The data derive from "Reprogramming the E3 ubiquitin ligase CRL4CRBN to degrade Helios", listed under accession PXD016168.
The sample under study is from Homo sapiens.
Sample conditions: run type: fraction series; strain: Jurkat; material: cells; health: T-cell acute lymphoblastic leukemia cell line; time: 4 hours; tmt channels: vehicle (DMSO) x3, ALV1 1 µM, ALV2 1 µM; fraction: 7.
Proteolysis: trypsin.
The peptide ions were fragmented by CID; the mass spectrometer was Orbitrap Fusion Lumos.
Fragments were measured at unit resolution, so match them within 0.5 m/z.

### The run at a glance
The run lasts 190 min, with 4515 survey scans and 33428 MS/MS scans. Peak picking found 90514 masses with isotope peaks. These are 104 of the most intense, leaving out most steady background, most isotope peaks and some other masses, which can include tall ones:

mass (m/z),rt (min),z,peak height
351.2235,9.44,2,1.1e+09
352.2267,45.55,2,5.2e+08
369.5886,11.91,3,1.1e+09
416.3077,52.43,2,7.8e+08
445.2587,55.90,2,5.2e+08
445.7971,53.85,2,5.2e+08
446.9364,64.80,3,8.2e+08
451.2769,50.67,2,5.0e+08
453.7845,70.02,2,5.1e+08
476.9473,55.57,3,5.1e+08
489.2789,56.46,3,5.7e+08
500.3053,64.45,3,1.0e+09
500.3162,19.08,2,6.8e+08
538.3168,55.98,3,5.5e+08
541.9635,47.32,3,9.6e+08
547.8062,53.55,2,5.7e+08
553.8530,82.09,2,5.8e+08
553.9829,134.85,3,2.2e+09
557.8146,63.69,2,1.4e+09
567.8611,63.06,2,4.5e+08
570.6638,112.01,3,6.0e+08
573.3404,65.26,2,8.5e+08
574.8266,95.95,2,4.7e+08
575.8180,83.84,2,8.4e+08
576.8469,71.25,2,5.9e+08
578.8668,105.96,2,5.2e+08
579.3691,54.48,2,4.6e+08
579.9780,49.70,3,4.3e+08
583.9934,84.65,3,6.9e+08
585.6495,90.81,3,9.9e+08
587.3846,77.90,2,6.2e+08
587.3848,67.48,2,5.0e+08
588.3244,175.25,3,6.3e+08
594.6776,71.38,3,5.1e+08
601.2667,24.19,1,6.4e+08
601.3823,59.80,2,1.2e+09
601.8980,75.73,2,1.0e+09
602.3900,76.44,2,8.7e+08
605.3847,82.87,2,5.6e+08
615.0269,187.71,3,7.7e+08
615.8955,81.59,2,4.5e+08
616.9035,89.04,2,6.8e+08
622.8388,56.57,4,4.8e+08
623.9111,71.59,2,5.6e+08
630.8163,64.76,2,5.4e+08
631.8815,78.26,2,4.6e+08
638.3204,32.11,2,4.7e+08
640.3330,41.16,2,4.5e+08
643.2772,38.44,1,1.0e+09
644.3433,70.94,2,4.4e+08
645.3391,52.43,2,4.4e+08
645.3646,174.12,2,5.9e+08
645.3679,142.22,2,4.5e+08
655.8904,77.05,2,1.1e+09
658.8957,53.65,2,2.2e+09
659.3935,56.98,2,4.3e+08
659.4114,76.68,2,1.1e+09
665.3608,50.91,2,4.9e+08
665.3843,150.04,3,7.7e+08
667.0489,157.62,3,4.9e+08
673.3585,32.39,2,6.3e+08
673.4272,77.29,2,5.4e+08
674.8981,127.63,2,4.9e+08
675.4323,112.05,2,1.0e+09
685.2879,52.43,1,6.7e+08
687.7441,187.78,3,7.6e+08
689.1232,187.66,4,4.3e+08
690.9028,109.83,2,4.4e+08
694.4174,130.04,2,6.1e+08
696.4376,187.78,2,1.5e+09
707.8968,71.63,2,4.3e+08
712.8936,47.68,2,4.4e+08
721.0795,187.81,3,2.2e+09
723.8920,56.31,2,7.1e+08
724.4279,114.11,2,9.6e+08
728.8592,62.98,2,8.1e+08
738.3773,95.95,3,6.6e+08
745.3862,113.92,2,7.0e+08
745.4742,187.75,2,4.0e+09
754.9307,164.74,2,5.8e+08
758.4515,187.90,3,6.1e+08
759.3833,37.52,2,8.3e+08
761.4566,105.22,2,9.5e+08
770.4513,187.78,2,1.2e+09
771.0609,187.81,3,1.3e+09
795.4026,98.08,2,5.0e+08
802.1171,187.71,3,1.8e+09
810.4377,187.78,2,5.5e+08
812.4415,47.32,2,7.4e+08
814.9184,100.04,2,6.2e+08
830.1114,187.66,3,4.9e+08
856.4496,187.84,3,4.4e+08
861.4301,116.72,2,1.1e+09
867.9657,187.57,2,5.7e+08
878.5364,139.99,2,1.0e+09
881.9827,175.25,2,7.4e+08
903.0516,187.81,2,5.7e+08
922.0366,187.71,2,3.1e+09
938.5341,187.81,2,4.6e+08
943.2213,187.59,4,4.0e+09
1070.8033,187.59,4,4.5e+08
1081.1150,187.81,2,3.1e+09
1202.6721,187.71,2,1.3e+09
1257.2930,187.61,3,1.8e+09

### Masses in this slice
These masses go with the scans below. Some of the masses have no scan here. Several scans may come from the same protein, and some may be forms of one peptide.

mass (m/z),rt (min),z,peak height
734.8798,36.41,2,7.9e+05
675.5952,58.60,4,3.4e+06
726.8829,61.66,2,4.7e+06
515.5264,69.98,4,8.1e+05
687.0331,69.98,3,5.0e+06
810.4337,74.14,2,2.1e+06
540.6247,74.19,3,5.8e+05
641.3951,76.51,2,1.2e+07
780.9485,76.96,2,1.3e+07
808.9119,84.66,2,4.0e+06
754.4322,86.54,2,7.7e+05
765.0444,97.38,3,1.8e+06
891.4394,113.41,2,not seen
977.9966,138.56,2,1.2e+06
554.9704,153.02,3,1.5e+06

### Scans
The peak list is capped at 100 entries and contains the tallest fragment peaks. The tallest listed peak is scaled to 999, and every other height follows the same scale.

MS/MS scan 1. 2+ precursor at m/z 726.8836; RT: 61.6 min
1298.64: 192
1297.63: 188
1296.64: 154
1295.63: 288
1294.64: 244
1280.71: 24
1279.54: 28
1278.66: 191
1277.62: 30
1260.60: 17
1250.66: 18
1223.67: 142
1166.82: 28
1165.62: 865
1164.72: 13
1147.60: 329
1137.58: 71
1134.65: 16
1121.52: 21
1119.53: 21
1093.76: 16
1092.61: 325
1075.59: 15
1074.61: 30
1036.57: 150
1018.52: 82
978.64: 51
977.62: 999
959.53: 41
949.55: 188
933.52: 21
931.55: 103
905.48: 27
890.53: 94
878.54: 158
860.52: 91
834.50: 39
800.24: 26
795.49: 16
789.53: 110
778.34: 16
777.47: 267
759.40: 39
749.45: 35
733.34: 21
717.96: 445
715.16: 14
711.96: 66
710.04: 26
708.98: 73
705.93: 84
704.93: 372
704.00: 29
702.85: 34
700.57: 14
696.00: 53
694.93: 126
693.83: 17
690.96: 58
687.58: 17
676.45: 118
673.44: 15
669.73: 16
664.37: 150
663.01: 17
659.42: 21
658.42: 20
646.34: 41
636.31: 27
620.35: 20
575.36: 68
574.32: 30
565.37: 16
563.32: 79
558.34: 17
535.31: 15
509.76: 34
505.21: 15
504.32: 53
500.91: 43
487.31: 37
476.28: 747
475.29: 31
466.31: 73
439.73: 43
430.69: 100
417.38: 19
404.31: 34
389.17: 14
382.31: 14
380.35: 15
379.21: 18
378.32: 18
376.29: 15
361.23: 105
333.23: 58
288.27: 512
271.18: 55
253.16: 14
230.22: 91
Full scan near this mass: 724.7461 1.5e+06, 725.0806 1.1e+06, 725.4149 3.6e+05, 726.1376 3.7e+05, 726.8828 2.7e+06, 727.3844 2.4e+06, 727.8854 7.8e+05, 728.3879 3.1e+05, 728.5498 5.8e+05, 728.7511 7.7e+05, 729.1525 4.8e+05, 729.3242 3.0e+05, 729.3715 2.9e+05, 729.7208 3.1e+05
Ion assignments: y2 (288.27), y4 (504.32), y5 (575.36), y6 (676.45), y7 (789.53), y8 (890.53), y9 (977.62), y10 (1092.61), b1 (361.23), b2 (476.28), b3 (563.32), b4 (664.37), b5 (777.47), b6 (878.54), b7 (949.55), b8 (1036.57), b9 (1165.62), b10 (1278.66), y2-17 (271.18), y4-17 (487.31), y6-17 (659.42), y9-18 (959.53), y10-18 (1074.61), b4-18 (646.34), b5-18 (759.40), b6-18 (860.52), b7-18 (931.55), b8-18 (1018.52), b9-18 (1147.60), a1 (333.23), a4 (636.31), a5 (749.45), a9 (1137.58), p-18^2 (717.96), y4 isotope (505.21), b5 isotope (778.34), y9 isotope (978.64), y10 isotope (1093.76), b9 isotope (1166.82), b10 isotope (1279.54)
Peptide call: (tmt)-MDSTLTASEIR
P(correct): 0.99

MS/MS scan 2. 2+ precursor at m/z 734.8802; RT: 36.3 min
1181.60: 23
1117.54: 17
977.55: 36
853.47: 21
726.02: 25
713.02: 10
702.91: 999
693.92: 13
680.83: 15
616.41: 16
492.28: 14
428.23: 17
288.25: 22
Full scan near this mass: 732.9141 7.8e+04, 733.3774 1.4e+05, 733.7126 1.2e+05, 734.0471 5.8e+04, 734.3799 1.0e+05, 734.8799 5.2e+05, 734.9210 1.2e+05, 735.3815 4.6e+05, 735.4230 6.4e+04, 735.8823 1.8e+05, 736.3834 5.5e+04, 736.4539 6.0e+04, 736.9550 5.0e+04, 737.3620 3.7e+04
Compared with scan 1, this peptide measures about 15.99 Da heavier. Shared peaks include that scan's y2 and y9. Moved by the same mass: that scan's b2 to 492.28, b9 to 1181.60.
Ion assignments: y2 (288.25), y9 (977.55), b2 (492.28), b9 (1181.60), p-18^2 (726.02)
Peptide call: (tmt)-M(ox)DSTLTASEIR
P(correct): 0.60

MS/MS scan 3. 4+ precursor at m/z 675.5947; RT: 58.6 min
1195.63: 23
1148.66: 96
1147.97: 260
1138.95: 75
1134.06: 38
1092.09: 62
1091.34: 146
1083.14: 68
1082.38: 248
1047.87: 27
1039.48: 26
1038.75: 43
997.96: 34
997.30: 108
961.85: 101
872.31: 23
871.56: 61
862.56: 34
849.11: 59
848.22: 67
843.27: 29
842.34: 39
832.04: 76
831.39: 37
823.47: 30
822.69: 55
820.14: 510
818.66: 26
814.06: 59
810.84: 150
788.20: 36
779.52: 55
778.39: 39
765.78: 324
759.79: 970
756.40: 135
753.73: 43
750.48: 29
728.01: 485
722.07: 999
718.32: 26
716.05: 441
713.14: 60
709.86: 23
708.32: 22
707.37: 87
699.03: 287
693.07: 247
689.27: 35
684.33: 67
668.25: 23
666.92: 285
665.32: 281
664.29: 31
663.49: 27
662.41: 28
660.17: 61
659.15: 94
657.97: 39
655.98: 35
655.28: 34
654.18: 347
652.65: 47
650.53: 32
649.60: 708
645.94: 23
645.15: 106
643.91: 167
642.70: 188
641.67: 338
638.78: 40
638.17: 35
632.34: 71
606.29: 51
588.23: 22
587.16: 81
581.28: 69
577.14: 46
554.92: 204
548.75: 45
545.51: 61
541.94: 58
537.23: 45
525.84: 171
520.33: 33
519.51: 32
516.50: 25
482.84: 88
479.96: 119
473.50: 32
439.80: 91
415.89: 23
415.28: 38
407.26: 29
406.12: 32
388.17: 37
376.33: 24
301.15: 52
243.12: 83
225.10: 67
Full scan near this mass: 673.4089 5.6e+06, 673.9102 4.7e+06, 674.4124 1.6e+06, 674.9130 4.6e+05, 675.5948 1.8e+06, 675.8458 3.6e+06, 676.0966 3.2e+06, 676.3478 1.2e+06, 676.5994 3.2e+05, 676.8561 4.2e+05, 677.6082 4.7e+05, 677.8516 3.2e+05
Ion assignments: y2 (243.12), y3 (406.12), y5 (606.29), y6 (707.37), y7 (778.39), b4^2 (479.96), b9^3 (525.84), b11^3 (587.16), b12^2 (961.85), b12^3 (641.67), b13^2 (997.30), b13^3 (665.32), b14^3 (699.03), b15^2 (1091.34), b15^3 (728.01), b16^2 (1147.97), b16^3 (765.78), b17^3 (820.14), y2-18 (225.10), y3-18 (388.17), y6 isotope (708.32)
Peptide call: (tmt)-LK(tmt)EESRDEESPYATSLYHS
P(correct): 0.99

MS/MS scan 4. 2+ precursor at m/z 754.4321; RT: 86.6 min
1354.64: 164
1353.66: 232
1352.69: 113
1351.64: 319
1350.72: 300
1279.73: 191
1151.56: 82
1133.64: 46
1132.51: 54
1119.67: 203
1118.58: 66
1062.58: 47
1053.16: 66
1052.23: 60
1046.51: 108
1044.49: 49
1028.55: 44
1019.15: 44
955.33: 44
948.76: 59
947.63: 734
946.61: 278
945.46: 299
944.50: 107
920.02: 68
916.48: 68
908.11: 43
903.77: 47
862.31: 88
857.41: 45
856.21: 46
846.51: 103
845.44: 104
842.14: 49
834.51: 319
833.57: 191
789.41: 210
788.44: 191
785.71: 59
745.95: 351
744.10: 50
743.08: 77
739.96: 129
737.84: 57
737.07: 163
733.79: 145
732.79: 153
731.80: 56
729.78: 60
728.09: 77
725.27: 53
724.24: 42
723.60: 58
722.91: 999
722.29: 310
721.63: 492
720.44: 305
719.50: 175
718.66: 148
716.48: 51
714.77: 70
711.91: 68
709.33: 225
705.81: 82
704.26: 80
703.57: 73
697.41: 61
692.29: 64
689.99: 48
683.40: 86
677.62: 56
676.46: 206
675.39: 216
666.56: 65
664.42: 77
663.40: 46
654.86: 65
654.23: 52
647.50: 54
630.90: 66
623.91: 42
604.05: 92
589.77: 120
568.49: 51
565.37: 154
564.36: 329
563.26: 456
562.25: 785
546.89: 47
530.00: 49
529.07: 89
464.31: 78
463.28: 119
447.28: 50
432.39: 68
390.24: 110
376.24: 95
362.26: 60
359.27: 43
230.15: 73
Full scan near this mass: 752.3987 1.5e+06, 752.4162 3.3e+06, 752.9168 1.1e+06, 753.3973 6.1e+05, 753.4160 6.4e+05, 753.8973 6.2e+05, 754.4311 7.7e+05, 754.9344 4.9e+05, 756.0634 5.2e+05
Ion assignments: y1 (376.24), y2 (463.28), y4 (663.40), y5 (720.44), y6 (833.57), y7 (946.61), y9 (1118.58), b1 (390.24), b2 (447.28), b3 (562.25), b4 (675.39), b5 (788.44), b6 (845.44), b7 (944.50), b9 (1132.51), y1-17 (359.27), a1 (362.26), a7 (916.48), b9 isotope (1133.64)
Peptide call: (tmt)-C(cam)GDILGVTSK(tmt)
P(correct): 0.99

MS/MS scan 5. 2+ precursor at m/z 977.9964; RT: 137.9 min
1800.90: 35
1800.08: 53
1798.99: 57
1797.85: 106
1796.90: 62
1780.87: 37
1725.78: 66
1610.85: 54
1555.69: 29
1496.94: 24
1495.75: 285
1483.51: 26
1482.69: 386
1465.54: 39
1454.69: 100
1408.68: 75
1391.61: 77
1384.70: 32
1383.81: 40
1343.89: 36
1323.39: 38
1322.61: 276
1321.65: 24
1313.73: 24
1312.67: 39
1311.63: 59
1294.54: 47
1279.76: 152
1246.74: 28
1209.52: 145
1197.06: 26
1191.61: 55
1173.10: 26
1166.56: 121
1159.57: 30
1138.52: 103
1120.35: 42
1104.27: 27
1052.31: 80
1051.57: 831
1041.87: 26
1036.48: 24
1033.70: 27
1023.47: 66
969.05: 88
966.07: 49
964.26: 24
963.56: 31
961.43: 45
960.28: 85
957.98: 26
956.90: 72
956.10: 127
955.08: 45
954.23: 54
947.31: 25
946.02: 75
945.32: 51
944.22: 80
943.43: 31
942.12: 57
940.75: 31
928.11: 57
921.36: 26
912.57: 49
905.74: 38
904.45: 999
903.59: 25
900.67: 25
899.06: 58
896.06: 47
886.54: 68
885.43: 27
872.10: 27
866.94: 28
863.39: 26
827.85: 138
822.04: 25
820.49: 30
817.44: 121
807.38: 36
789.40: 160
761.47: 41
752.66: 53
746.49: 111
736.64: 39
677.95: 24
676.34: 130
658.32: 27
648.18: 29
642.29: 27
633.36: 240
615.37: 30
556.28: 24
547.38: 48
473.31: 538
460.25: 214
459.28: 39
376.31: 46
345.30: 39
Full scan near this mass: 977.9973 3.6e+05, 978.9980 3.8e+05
Ion assignments: y1 (376.31), y2 (473.31), y3 (633.36), y4 (746.49), y5 (817.44), y7 (1051.57), y8 (1166.56), y9 (1279.76), y10 (1408.68), y11 (1495.75), y12 (1610.85), b1 (345.30), b2 (460.25), b3 (547.38), b4 (676.34), b5 (789.40), b8 (1138.52), b9 (1209.52), b10 (1322.61), b11 (1482.69), y3-18 (615.37), y10-17 (1391.61), b4-18 (658.32), b9-18 (1191.61), a5 (761.47), a7 (1023.47), a11 (1454.69), y6 or b6 (904.45), p-18^2 (969.05), b11 isotope (1483.51), y11 isotope (1496.94)
Peptide call: (tmt)-DDSELDFSALC(cam)PK(tmt)
P(correct): 0.99

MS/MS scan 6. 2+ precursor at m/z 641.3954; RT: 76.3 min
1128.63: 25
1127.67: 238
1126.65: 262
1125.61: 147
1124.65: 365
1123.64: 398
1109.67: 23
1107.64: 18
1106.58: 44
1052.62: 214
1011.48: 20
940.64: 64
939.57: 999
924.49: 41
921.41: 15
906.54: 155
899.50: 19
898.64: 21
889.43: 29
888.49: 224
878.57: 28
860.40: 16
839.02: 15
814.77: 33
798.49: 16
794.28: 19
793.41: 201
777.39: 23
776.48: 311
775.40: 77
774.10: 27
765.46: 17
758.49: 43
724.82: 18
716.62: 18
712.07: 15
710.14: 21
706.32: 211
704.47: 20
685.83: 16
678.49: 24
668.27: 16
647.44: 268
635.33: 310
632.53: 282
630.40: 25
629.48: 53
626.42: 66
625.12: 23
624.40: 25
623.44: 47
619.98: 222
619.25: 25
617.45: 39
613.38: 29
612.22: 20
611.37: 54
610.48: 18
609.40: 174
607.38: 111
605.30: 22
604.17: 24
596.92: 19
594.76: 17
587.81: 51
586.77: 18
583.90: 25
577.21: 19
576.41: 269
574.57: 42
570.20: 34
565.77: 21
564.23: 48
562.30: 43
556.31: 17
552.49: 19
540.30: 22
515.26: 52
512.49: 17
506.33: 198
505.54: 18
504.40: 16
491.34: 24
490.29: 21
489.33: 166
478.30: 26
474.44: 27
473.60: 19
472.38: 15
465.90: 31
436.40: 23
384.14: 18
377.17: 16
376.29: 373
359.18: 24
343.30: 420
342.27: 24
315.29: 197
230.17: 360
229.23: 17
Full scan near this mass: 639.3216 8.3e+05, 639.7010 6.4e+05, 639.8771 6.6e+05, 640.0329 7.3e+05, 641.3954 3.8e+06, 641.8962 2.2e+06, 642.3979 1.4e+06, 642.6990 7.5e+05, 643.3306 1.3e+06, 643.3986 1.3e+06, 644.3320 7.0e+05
Ion assignments: y1 (376.29), y2 (489.33), y3 (576.41), y4 (647.44), y5 (776.48), y6 (939.57), b1 (343.30), b2 (506.33), b3 (635.33), b4 (706.32), b5 (793.41), b6 (906.54), y1-17 (359.18), y4-18 (629.48), y5-18 (758.49), b3-18 (617.45), b5-18 (775.40), b6-18 (888.49), a1 (315.29), a2 (478.30), a3 (607.38), a6 (878.57), p-18^2 (632.53), y1 isotope (377.17), y2 isotope (490.29), y5 isotope (777.39), b5 isotope (794.28), b6-18 isotope (889.43), y6 isotope (940.64)
Peptide call: (tmt)-IYEASIK(tmt)
P(correct): 0.99

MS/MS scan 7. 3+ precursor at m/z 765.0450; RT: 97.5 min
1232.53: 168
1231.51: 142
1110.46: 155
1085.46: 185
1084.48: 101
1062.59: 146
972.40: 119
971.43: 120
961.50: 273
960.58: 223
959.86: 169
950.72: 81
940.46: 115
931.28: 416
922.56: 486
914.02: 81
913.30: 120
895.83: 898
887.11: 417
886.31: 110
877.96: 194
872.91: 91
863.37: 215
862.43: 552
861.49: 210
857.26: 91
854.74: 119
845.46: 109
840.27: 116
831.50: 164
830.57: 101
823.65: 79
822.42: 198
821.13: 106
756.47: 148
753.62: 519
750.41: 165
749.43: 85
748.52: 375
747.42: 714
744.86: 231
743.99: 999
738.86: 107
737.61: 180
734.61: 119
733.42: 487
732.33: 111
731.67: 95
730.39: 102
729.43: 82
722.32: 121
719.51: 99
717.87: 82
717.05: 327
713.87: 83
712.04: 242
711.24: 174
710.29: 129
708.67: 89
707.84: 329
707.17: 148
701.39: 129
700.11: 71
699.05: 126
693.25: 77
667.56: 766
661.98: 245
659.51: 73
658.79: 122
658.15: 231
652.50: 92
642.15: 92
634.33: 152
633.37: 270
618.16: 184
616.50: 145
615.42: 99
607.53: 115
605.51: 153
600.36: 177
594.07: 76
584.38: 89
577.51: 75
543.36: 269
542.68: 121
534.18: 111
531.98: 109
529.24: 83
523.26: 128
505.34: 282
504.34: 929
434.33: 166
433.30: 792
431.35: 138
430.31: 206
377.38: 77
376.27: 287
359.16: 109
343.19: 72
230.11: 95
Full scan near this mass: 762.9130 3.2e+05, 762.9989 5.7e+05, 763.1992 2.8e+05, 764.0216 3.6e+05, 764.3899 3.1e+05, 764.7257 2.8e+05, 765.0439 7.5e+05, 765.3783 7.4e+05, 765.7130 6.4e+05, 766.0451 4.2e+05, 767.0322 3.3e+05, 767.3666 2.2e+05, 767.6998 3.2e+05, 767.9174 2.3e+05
Ion assignments: y1 (376.27), y2 (433.30), y3 (504.34), y4 (633.37), y5 (747.42), y6 (862.43), y7 (961.50), y8 (1062.59), y8^2 (531.98), y9^2 (605.51), y10^2 (661.98), b8 (840.27), b9 (971.43), b10 (1084.48), b10^2 (542.68), b11 (1231.51), b11^2 (616.50), b16^2 (895.83), b17^2 (931.28), y5-18 (729.43), y5-17 (730.39), y6-17 (845.46), y1 isotope (377.38), y2 isotope (434.33), y3 isotope (505.34), y5 isotope (748.52), y6 isotope (863.37)
Peptide call: MHSPQTSAMLFTVDNEAGK(tmt)
P(correct): 0.99

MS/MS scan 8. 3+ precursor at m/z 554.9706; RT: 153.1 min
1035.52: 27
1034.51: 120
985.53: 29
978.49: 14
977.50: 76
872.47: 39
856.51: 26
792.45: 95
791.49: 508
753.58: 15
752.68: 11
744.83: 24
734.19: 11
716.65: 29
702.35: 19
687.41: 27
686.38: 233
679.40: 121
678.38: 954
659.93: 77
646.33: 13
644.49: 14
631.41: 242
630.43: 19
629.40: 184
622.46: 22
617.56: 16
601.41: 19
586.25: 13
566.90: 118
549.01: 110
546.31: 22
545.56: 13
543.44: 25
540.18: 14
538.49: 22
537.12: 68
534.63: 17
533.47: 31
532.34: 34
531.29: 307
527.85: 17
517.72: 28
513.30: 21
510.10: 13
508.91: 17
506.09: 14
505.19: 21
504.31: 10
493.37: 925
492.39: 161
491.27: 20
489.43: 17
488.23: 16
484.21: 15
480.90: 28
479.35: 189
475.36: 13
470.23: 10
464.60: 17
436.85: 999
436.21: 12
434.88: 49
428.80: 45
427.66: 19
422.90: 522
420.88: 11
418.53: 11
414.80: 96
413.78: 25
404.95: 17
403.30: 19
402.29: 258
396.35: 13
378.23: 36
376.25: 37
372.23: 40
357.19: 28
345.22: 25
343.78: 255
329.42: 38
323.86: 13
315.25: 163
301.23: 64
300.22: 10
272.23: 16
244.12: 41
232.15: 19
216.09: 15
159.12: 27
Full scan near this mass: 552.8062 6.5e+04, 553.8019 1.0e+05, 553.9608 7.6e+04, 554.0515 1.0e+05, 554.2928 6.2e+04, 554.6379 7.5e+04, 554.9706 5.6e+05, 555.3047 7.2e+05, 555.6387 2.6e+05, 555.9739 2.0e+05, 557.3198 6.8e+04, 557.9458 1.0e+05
Ion assignments: y3 (345.22), y4 (402.29), y5 (531.29), y6 (678.38), y7 (791.49), y8 (977.50), y9 (1034.51), y9^2 (517.72), b2 (492.39), b3 (629.40), b3^2 (315.25), b4 (686.38), b4^2 (343.78), b5 (872.47), b5^2 (436.85), b6 (985.53), b6^2 (493.37), b7^2 (566.90), b8^2 (631.41), b9^2 (659.93), b10^2 (716.65), b11^2 (744.83), y5-18 (513.30), b8-18^2 (622.46), a1 (301.23), p-18^3 (549.01), imm W (159.12), y4 isotope (403.30), y5 isotope (532.34), b3 isotope (630.43), y6 isotope (679.40), b4 isotope (687.41), y7 isotope (792.45), y8 isotope (978.49), y9 isotope (1035.52)
Peptide call: (tmt)-VYHGWLFEGLGR
P(correct): 0.99

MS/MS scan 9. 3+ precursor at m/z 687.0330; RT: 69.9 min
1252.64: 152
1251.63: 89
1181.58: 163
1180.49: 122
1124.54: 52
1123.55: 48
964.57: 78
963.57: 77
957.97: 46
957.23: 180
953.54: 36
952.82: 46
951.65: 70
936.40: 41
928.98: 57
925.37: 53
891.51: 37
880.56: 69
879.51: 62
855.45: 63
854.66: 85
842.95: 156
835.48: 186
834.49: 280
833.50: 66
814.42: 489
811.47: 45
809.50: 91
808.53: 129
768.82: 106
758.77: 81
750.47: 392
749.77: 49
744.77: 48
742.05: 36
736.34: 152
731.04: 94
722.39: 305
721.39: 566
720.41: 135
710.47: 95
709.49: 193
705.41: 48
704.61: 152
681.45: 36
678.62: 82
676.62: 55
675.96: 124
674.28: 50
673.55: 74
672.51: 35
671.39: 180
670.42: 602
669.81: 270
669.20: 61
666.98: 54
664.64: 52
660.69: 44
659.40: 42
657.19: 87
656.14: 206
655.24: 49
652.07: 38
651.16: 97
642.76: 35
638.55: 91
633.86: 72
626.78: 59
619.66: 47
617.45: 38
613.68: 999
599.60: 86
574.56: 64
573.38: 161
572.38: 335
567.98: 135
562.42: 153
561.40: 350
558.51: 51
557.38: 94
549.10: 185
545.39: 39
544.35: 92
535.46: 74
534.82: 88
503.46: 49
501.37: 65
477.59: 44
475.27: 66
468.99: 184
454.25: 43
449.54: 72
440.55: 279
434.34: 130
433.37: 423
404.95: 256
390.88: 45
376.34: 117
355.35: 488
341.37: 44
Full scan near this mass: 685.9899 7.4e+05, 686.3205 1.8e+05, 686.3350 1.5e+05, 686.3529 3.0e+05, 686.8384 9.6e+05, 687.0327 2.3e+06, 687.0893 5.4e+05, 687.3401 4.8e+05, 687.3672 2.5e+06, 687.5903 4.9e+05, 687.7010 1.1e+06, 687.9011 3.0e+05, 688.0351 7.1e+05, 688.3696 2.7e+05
Ion assignments: y1 (376.34), y2 (433.37), y3 (561.40), y4 (721.39), y5 (834.49), y6 (963.57), y7 (1123.55), y8 (1180.49), y9 (1251.63), y10^2 (675.96), b3 (501.37), b4 (572.38), b5 (709.49), b5^2 (355.35), b6 (808.53), b6^2 (404.95), b7 (879.51), b7^2 (440.55), b8^2 (468.99), b9^2 (549.10), b10^2 (613.68), b11^2 (669.81), y3-17 or a4 (544.35), y2 isotope (434.34), b4 isotope (573.38), b5 isotope (710.47), y4 isotope (722.39), y5 isotope (835.48)
Peptide call: (tmt)-ASLAHVAGC(cam)ELC(cam)QGK(tmt)
P(correct): 0.99

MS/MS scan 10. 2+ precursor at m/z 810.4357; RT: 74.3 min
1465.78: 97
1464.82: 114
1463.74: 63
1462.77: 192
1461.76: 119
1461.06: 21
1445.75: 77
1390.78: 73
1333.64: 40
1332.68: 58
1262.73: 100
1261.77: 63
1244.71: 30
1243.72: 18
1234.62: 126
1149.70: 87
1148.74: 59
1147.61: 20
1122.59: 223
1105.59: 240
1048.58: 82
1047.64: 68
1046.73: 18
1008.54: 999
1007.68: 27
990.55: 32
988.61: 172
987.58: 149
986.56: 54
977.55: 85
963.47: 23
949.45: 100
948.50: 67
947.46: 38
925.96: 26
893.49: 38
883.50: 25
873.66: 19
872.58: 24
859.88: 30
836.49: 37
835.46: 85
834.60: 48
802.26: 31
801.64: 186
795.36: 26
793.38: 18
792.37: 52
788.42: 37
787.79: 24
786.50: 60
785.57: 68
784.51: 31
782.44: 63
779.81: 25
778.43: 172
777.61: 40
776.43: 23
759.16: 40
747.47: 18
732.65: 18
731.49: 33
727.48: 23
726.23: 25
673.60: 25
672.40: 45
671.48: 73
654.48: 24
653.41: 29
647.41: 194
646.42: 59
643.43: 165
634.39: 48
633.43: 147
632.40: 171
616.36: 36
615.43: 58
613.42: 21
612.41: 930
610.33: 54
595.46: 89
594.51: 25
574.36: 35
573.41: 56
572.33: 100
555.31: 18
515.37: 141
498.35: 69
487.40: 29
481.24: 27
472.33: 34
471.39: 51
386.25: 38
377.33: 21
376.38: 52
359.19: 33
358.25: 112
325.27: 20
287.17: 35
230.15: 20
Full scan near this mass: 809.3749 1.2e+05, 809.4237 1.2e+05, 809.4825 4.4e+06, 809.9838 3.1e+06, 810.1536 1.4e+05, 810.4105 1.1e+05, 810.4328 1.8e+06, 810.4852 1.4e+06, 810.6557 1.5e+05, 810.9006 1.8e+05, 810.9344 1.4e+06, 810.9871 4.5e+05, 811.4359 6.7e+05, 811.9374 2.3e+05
Ion assignments: y4 (498.35), y5 (612.41), y6 (727.48), y8 (977.55), y9 (1048.58), y10 (1105.59), y11 (1234.62), b1 (287.17), b2 (386.25), b3 (515.37), b4 (572.33), b5 (643.43), b7 (893.49), b8 (1008.54), b9 (1122.59), b11 (1332.68), b12 (1445.75), y5-18 (594.51), y5-17 (595.46), b6-18 (788.42), b8-18 (990.55), a2 (358.25), a3 (487.40), a5 (615.43), a6 (778.43), p-18^2 (801.64), y5 isotope (613.42)
Peptide call: (tmt)-GVEGAYSDNPIIR
P(correct): 0.99

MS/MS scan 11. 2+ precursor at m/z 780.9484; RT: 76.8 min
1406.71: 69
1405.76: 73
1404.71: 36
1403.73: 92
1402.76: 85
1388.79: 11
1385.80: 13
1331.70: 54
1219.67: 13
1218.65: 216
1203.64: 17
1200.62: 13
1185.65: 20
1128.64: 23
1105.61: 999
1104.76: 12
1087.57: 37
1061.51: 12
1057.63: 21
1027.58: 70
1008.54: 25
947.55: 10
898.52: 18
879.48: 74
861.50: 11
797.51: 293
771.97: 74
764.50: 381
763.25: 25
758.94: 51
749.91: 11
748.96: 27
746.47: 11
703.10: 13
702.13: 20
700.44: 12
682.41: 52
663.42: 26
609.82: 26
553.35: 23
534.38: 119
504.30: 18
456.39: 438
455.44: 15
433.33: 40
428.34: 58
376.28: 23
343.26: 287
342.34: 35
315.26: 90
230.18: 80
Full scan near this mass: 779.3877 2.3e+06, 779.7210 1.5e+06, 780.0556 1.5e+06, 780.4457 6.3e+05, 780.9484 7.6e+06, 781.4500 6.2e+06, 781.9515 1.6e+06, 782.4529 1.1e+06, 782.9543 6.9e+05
Ion assignments: y1 (376.28), y2 (433.33), y3 (534.38), y4 (663.42), y5 (764.50), y6 (879.48), y7 (1008.54), y8 (1105.61), y9 (1218.65), y9^2 (609.82), b1 (343.26), b2 (456.39), b4 (682.41), b5 (797.51), b6 (898.52), b7 (1027.58), b8 (1128.64), b9 (1185.65), y5-18 (746.47), y6-18 (861.50), y8-18 (1087.57), y9-18 (1200.62), a1 (315.26), a2 (428.34), p-18^2 (771.97), y9 isotope (1219.67)
Peptide call: (tmt)-LLPEDTETGK(tmt)
P(correct): 0.99

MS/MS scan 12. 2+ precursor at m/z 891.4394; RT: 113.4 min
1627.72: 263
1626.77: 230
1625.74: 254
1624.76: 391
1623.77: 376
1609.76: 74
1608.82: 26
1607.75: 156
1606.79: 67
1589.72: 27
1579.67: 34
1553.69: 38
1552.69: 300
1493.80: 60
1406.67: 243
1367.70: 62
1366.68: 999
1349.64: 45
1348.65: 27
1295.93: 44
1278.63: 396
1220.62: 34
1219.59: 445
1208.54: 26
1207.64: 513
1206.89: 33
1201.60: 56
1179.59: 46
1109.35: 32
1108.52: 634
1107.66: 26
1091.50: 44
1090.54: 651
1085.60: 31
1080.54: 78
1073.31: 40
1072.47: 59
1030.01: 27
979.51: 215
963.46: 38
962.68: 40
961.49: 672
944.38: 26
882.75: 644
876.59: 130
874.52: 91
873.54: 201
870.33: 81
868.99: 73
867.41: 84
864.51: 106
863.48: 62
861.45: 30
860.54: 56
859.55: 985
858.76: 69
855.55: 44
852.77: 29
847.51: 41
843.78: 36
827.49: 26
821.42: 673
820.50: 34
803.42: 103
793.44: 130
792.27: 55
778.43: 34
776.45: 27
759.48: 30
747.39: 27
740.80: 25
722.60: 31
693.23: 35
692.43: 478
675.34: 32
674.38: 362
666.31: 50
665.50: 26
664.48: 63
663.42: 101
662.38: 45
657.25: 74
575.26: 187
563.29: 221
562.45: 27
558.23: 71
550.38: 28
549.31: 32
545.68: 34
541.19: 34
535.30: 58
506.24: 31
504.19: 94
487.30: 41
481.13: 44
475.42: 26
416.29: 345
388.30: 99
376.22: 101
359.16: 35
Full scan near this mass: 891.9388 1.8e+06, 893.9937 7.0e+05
Ion assignments: y3 (376.22), y4 (504.19), y5 (575.26), y6 (674.38), y9 (961.49), y10 (1090.54), y11 (1219.59), y12 (1366.68), b1 (416.29), b2 (563.29), b3 (692.43), b4 (821.42), b6 (979.51), b7 (1108.52), b8 (1207.64), b9 (1278.63), b10 (1406.67), b11 (1493.80), b12 (1607.75), y3-17 (359.16), y4-17 (487.30), y5-17 (558.23), y9-17 (944.38), y10-18 (1072.47), y11-18 (1201.60), y12-18 (1348.65), y12-17 (1349.64), b12-18 (1589.72), a1 (388.30), a2 (535.30), a4 (793.44), a5 (864.51), a7 (1080.54), a8 (1179.59), y7 or b4-18 (803.42), p-18^2 (882.75), y6 isotope (675.34), y9 isotope (962.68), y10-18 isotope (1073.31), y10 isotope (1091.50), b7 isotope (1109.35), b8 isotope (1208.54), y11 isotope (1220.62), y12 isotope (1367.70), b12 isotope (1608.82)
Peptide call: (tmt)-WFEEASEVAQSNR
P(correct): 0.99

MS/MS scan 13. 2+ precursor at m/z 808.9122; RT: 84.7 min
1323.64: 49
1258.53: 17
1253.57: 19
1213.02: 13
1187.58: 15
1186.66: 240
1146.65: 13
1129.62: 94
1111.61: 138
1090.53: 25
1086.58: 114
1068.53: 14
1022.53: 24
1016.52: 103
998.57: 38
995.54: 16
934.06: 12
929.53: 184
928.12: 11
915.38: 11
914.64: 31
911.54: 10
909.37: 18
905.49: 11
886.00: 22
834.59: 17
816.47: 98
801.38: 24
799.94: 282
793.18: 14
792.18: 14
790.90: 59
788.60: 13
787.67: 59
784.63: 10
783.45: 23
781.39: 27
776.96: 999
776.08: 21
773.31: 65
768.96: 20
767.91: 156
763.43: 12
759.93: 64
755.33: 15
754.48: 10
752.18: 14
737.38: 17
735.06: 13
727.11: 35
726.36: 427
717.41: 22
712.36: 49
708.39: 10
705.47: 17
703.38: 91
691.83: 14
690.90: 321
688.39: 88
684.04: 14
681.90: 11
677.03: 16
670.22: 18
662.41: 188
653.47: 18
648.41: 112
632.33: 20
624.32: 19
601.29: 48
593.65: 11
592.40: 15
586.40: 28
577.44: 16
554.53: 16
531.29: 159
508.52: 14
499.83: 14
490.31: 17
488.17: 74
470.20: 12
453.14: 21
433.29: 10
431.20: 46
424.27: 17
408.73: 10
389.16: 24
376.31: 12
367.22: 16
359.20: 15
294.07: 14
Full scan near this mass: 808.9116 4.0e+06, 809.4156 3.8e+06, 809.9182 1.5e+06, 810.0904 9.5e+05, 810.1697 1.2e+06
Ion assignments: y4 (431.20), y5 (488.17), y6 (601.29), y7 (688.39), y8 (801.38), y11 (1086.58), b3 (531.29), b5 (703.38), b6 (816.47), b7 (929.53), b8 (1016.52), b9 (1129.62), b10 (1186.66), b11 (1323.64), b11^2 (662.41), b12^2 (690.90), b13^2 (726.36), y8-18 (783.45), b8-18 (998.57), b9-18 (1111.61), p-18^2 (799.94), y8-18 isotope (784.63), b10 isotope (1187.58)
Peptide call: (tmt)-EGDTAILSLGHGAM(ox)
P(correct): 0.99

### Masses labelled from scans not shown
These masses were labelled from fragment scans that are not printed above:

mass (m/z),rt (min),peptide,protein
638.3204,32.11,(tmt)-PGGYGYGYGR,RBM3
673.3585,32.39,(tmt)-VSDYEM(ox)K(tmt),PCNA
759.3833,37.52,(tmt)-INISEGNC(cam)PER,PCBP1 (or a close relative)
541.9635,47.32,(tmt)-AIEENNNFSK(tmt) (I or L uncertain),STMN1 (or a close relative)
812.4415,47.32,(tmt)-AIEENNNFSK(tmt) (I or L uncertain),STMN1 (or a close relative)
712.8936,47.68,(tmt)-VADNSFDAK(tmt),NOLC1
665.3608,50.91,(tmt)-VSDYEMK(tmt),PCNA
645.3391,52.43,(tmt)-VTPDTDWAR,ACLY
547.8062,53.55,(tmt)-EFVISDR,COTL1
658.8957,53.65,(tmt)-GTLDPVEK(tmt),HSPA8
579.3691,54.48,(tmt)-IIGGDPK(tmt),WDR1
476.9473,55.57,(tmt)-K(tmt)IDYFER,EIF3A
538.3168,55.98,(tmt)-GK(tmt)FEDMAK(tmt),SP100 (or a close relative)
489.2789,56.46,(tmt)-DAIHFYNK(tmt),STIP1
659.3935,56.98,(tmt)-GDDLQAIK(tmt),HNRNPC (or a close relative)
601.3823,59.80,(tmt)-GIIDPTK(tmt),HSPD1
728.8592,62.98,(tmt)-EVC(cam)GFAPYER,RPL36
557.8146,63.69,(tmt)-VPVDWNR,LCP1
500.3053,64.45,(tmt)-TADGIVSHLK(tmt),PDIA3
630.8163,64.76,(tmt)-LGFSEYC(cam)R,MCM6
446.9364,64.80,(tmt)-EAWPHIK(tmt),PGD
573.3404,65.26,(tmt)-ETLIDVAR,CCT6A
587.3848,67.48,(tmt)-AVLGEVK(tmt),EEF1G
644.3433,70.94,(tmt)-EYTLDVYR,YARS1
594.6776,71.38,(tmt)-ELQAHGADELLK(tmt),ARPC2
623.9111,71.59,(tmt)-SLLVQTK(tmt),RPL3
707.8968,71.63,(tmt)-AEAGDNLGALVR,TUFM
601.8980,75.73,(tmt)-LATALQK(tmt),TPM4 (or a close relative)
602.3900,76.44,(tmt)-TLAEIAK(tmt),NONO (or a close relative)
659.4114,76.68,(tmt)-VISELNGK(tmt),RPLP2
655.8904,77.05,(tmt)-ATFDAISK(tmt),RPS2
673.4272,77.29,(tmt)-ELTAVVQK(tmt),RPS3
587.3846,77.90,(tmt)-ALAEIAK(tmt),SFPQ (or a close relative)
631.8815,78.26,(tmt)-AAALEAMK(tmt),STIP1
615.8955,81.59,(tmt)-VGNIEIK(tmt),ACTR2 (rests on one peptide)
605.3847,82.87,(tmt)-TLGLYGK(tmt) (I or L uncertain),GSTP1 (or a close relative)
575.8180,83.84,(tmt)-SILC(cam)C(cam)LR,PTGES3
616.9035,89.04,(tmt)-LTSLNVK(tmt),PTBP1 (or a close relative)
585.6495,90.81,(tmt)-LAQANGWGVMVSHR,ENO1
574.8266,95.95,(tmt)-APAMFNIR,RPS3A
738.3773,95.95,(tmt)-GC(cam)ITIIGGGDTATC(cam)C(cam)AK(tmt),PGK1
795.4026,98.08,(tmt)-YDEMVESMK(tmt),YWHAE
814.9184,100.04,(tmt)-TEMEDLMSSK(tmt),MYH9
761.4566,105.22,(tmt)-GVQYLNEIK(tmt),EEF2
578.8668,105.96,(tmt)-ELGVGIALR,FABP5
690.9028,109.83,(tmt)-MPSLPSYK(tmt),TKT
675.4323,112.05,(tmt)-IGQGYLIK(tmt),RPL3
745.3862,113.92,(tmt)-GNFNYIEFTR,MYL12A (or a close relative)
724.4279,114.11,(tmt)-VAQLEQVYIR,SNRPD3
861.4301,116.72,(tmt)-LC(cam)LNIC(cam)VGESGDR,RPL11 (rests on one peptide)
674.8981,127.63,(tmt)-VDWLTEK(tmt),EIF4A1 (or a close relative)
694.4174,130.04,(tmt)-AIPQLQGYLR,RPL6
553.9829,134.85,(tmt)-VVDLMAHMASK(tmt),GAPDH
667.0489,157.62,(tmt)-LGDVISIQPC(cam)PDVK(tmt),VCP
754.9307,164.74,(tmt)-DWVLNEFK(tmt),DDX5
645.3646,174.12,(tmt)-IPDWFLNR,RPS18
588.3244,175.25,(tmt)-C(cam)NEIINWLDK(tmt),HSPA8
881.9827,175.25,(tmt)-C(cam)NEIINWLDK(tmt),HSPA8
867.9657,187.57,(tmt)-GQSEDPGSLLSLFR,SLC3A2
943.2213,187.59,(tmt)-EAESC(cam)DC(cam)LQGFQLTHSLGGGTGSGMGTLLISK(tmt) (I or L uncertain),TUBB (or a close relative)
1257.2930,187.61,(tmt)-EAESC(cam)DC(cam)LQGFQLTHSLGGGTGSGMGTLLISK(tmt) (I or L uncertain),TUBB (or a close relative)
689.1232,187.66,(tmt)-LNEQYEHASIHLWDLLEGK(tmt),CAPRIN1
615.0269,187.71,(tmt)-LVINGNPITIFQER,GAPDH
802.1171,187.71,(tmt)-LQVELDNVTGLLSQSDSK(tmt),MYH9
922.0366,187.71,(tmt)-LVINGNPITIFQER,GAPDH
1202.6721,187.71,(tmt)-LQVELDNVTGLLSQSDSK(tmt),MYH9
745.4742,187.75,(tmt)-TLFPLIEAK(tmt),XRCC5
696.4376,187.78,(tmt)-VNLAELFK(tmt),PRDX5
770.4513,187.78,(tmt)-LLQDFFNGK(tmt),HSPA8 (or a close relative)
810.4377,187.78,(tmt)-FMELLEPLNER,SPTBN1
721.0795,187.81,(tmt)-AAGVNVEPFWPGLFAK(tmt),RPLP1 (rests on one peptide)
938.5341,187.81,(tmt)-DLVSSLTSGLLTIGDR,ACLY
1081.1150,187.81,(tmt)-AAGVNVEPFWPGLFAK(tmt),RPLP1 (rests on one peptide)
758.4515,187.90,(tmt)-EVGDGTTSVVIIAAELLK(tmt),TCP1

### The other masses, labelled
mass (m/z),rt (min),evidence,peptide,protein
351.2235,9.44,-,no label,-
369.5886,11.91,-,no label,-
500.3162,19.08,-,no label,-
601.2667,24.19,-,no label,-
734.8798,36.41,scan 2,(tmt)-M(ox)DSTLTASEIR (uncertain),"AARS1, if the peptide is right"
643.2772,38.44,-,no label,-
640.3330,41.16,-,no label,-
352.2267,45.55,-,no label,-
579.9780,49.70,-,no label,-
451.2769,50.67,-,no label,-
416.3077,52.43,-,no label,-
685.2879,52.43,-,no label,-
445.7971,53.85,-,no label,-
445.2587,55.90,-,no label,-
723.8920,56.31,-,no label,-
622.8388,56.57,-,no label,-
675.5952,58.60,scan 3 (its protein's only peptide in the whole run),(tmt)-LK(tmt)EESRDEESPYATSLYHS,LYSMD2 (rests on one peptide)
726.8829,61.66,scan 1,(tmt)-MDSTLTASEIR,AARS1
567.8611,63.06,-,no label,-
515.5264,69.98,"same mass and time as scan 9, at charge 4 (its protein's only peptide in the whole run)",(tmt)-ASLAHVAGC(cam)ELC(cam)QGK(tmt),RUBCNL (rests on one peptide)
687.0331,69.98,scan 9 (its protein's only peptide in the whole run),(tmt)-ASLAHVAGC(cam)ELC(cam)QGK(tmt),RUBCNL (rests on one peptide)
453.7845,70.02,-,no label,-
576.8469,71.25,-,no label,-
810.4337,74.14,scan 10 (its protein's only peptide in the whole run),(tmt)-GVEGAYSDNPIIR,GNPTAB (rests on one peptide)
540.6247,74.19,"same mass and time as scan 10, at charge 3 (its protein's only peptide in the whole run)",(tmt)-GVEGAYSDNPIIR,GNPTAB (rests on one peptide)
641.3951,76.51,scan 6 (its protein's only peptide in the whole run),(tmt)-IYEASIK(tmt),ARID4A (rests on one peptide)
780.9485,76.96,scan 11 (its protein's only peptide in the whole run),(tmt)-LLPEDTETGK(tmt),RNF169 (rests on one peptide)
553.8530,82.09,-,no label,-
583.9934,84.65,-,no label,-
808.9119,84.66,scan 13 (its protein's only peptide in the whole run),(tmt)-EGDTAILSLGHGAM(ox),TRMT61A (rests on one peptide)
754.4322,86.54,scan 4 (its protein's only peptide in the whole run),(tmt)-C(cam)GDILGVTSK(tmt),IFT52 (rests on one peptide)
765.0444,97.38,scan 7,MHSPQTSAMLFTVDNEAGK(tmt),AARS1
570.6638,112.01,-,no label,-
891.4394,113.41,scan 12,(tmt)-WFEEASEVAQSNR,DCAF6
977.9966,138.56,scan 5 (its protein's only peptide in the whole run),(tmt)-DDSELDFSALC(cam)PK(tmt),RETREG1 (rests on one peptide)
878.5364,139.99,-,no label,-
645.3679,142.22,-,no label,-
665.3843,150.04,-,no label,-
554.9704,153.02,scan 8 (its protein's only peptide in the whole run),(tmt)-VYHGWLFEGLGR,SLA (rests on one peptide)
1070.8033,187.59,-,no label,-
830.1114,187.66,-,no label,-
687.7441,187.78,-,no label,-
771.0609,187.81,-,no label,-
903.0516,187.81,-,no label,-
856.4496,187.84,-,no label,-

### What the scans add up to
- Scans 1 and 7: 2 peptides of Alanine--tRNA ligase, cytoplasmic (AARS1, P49588). These scans cover residues 1-11 and 880-898 of its 968 residues. Scan 2 may belong here too.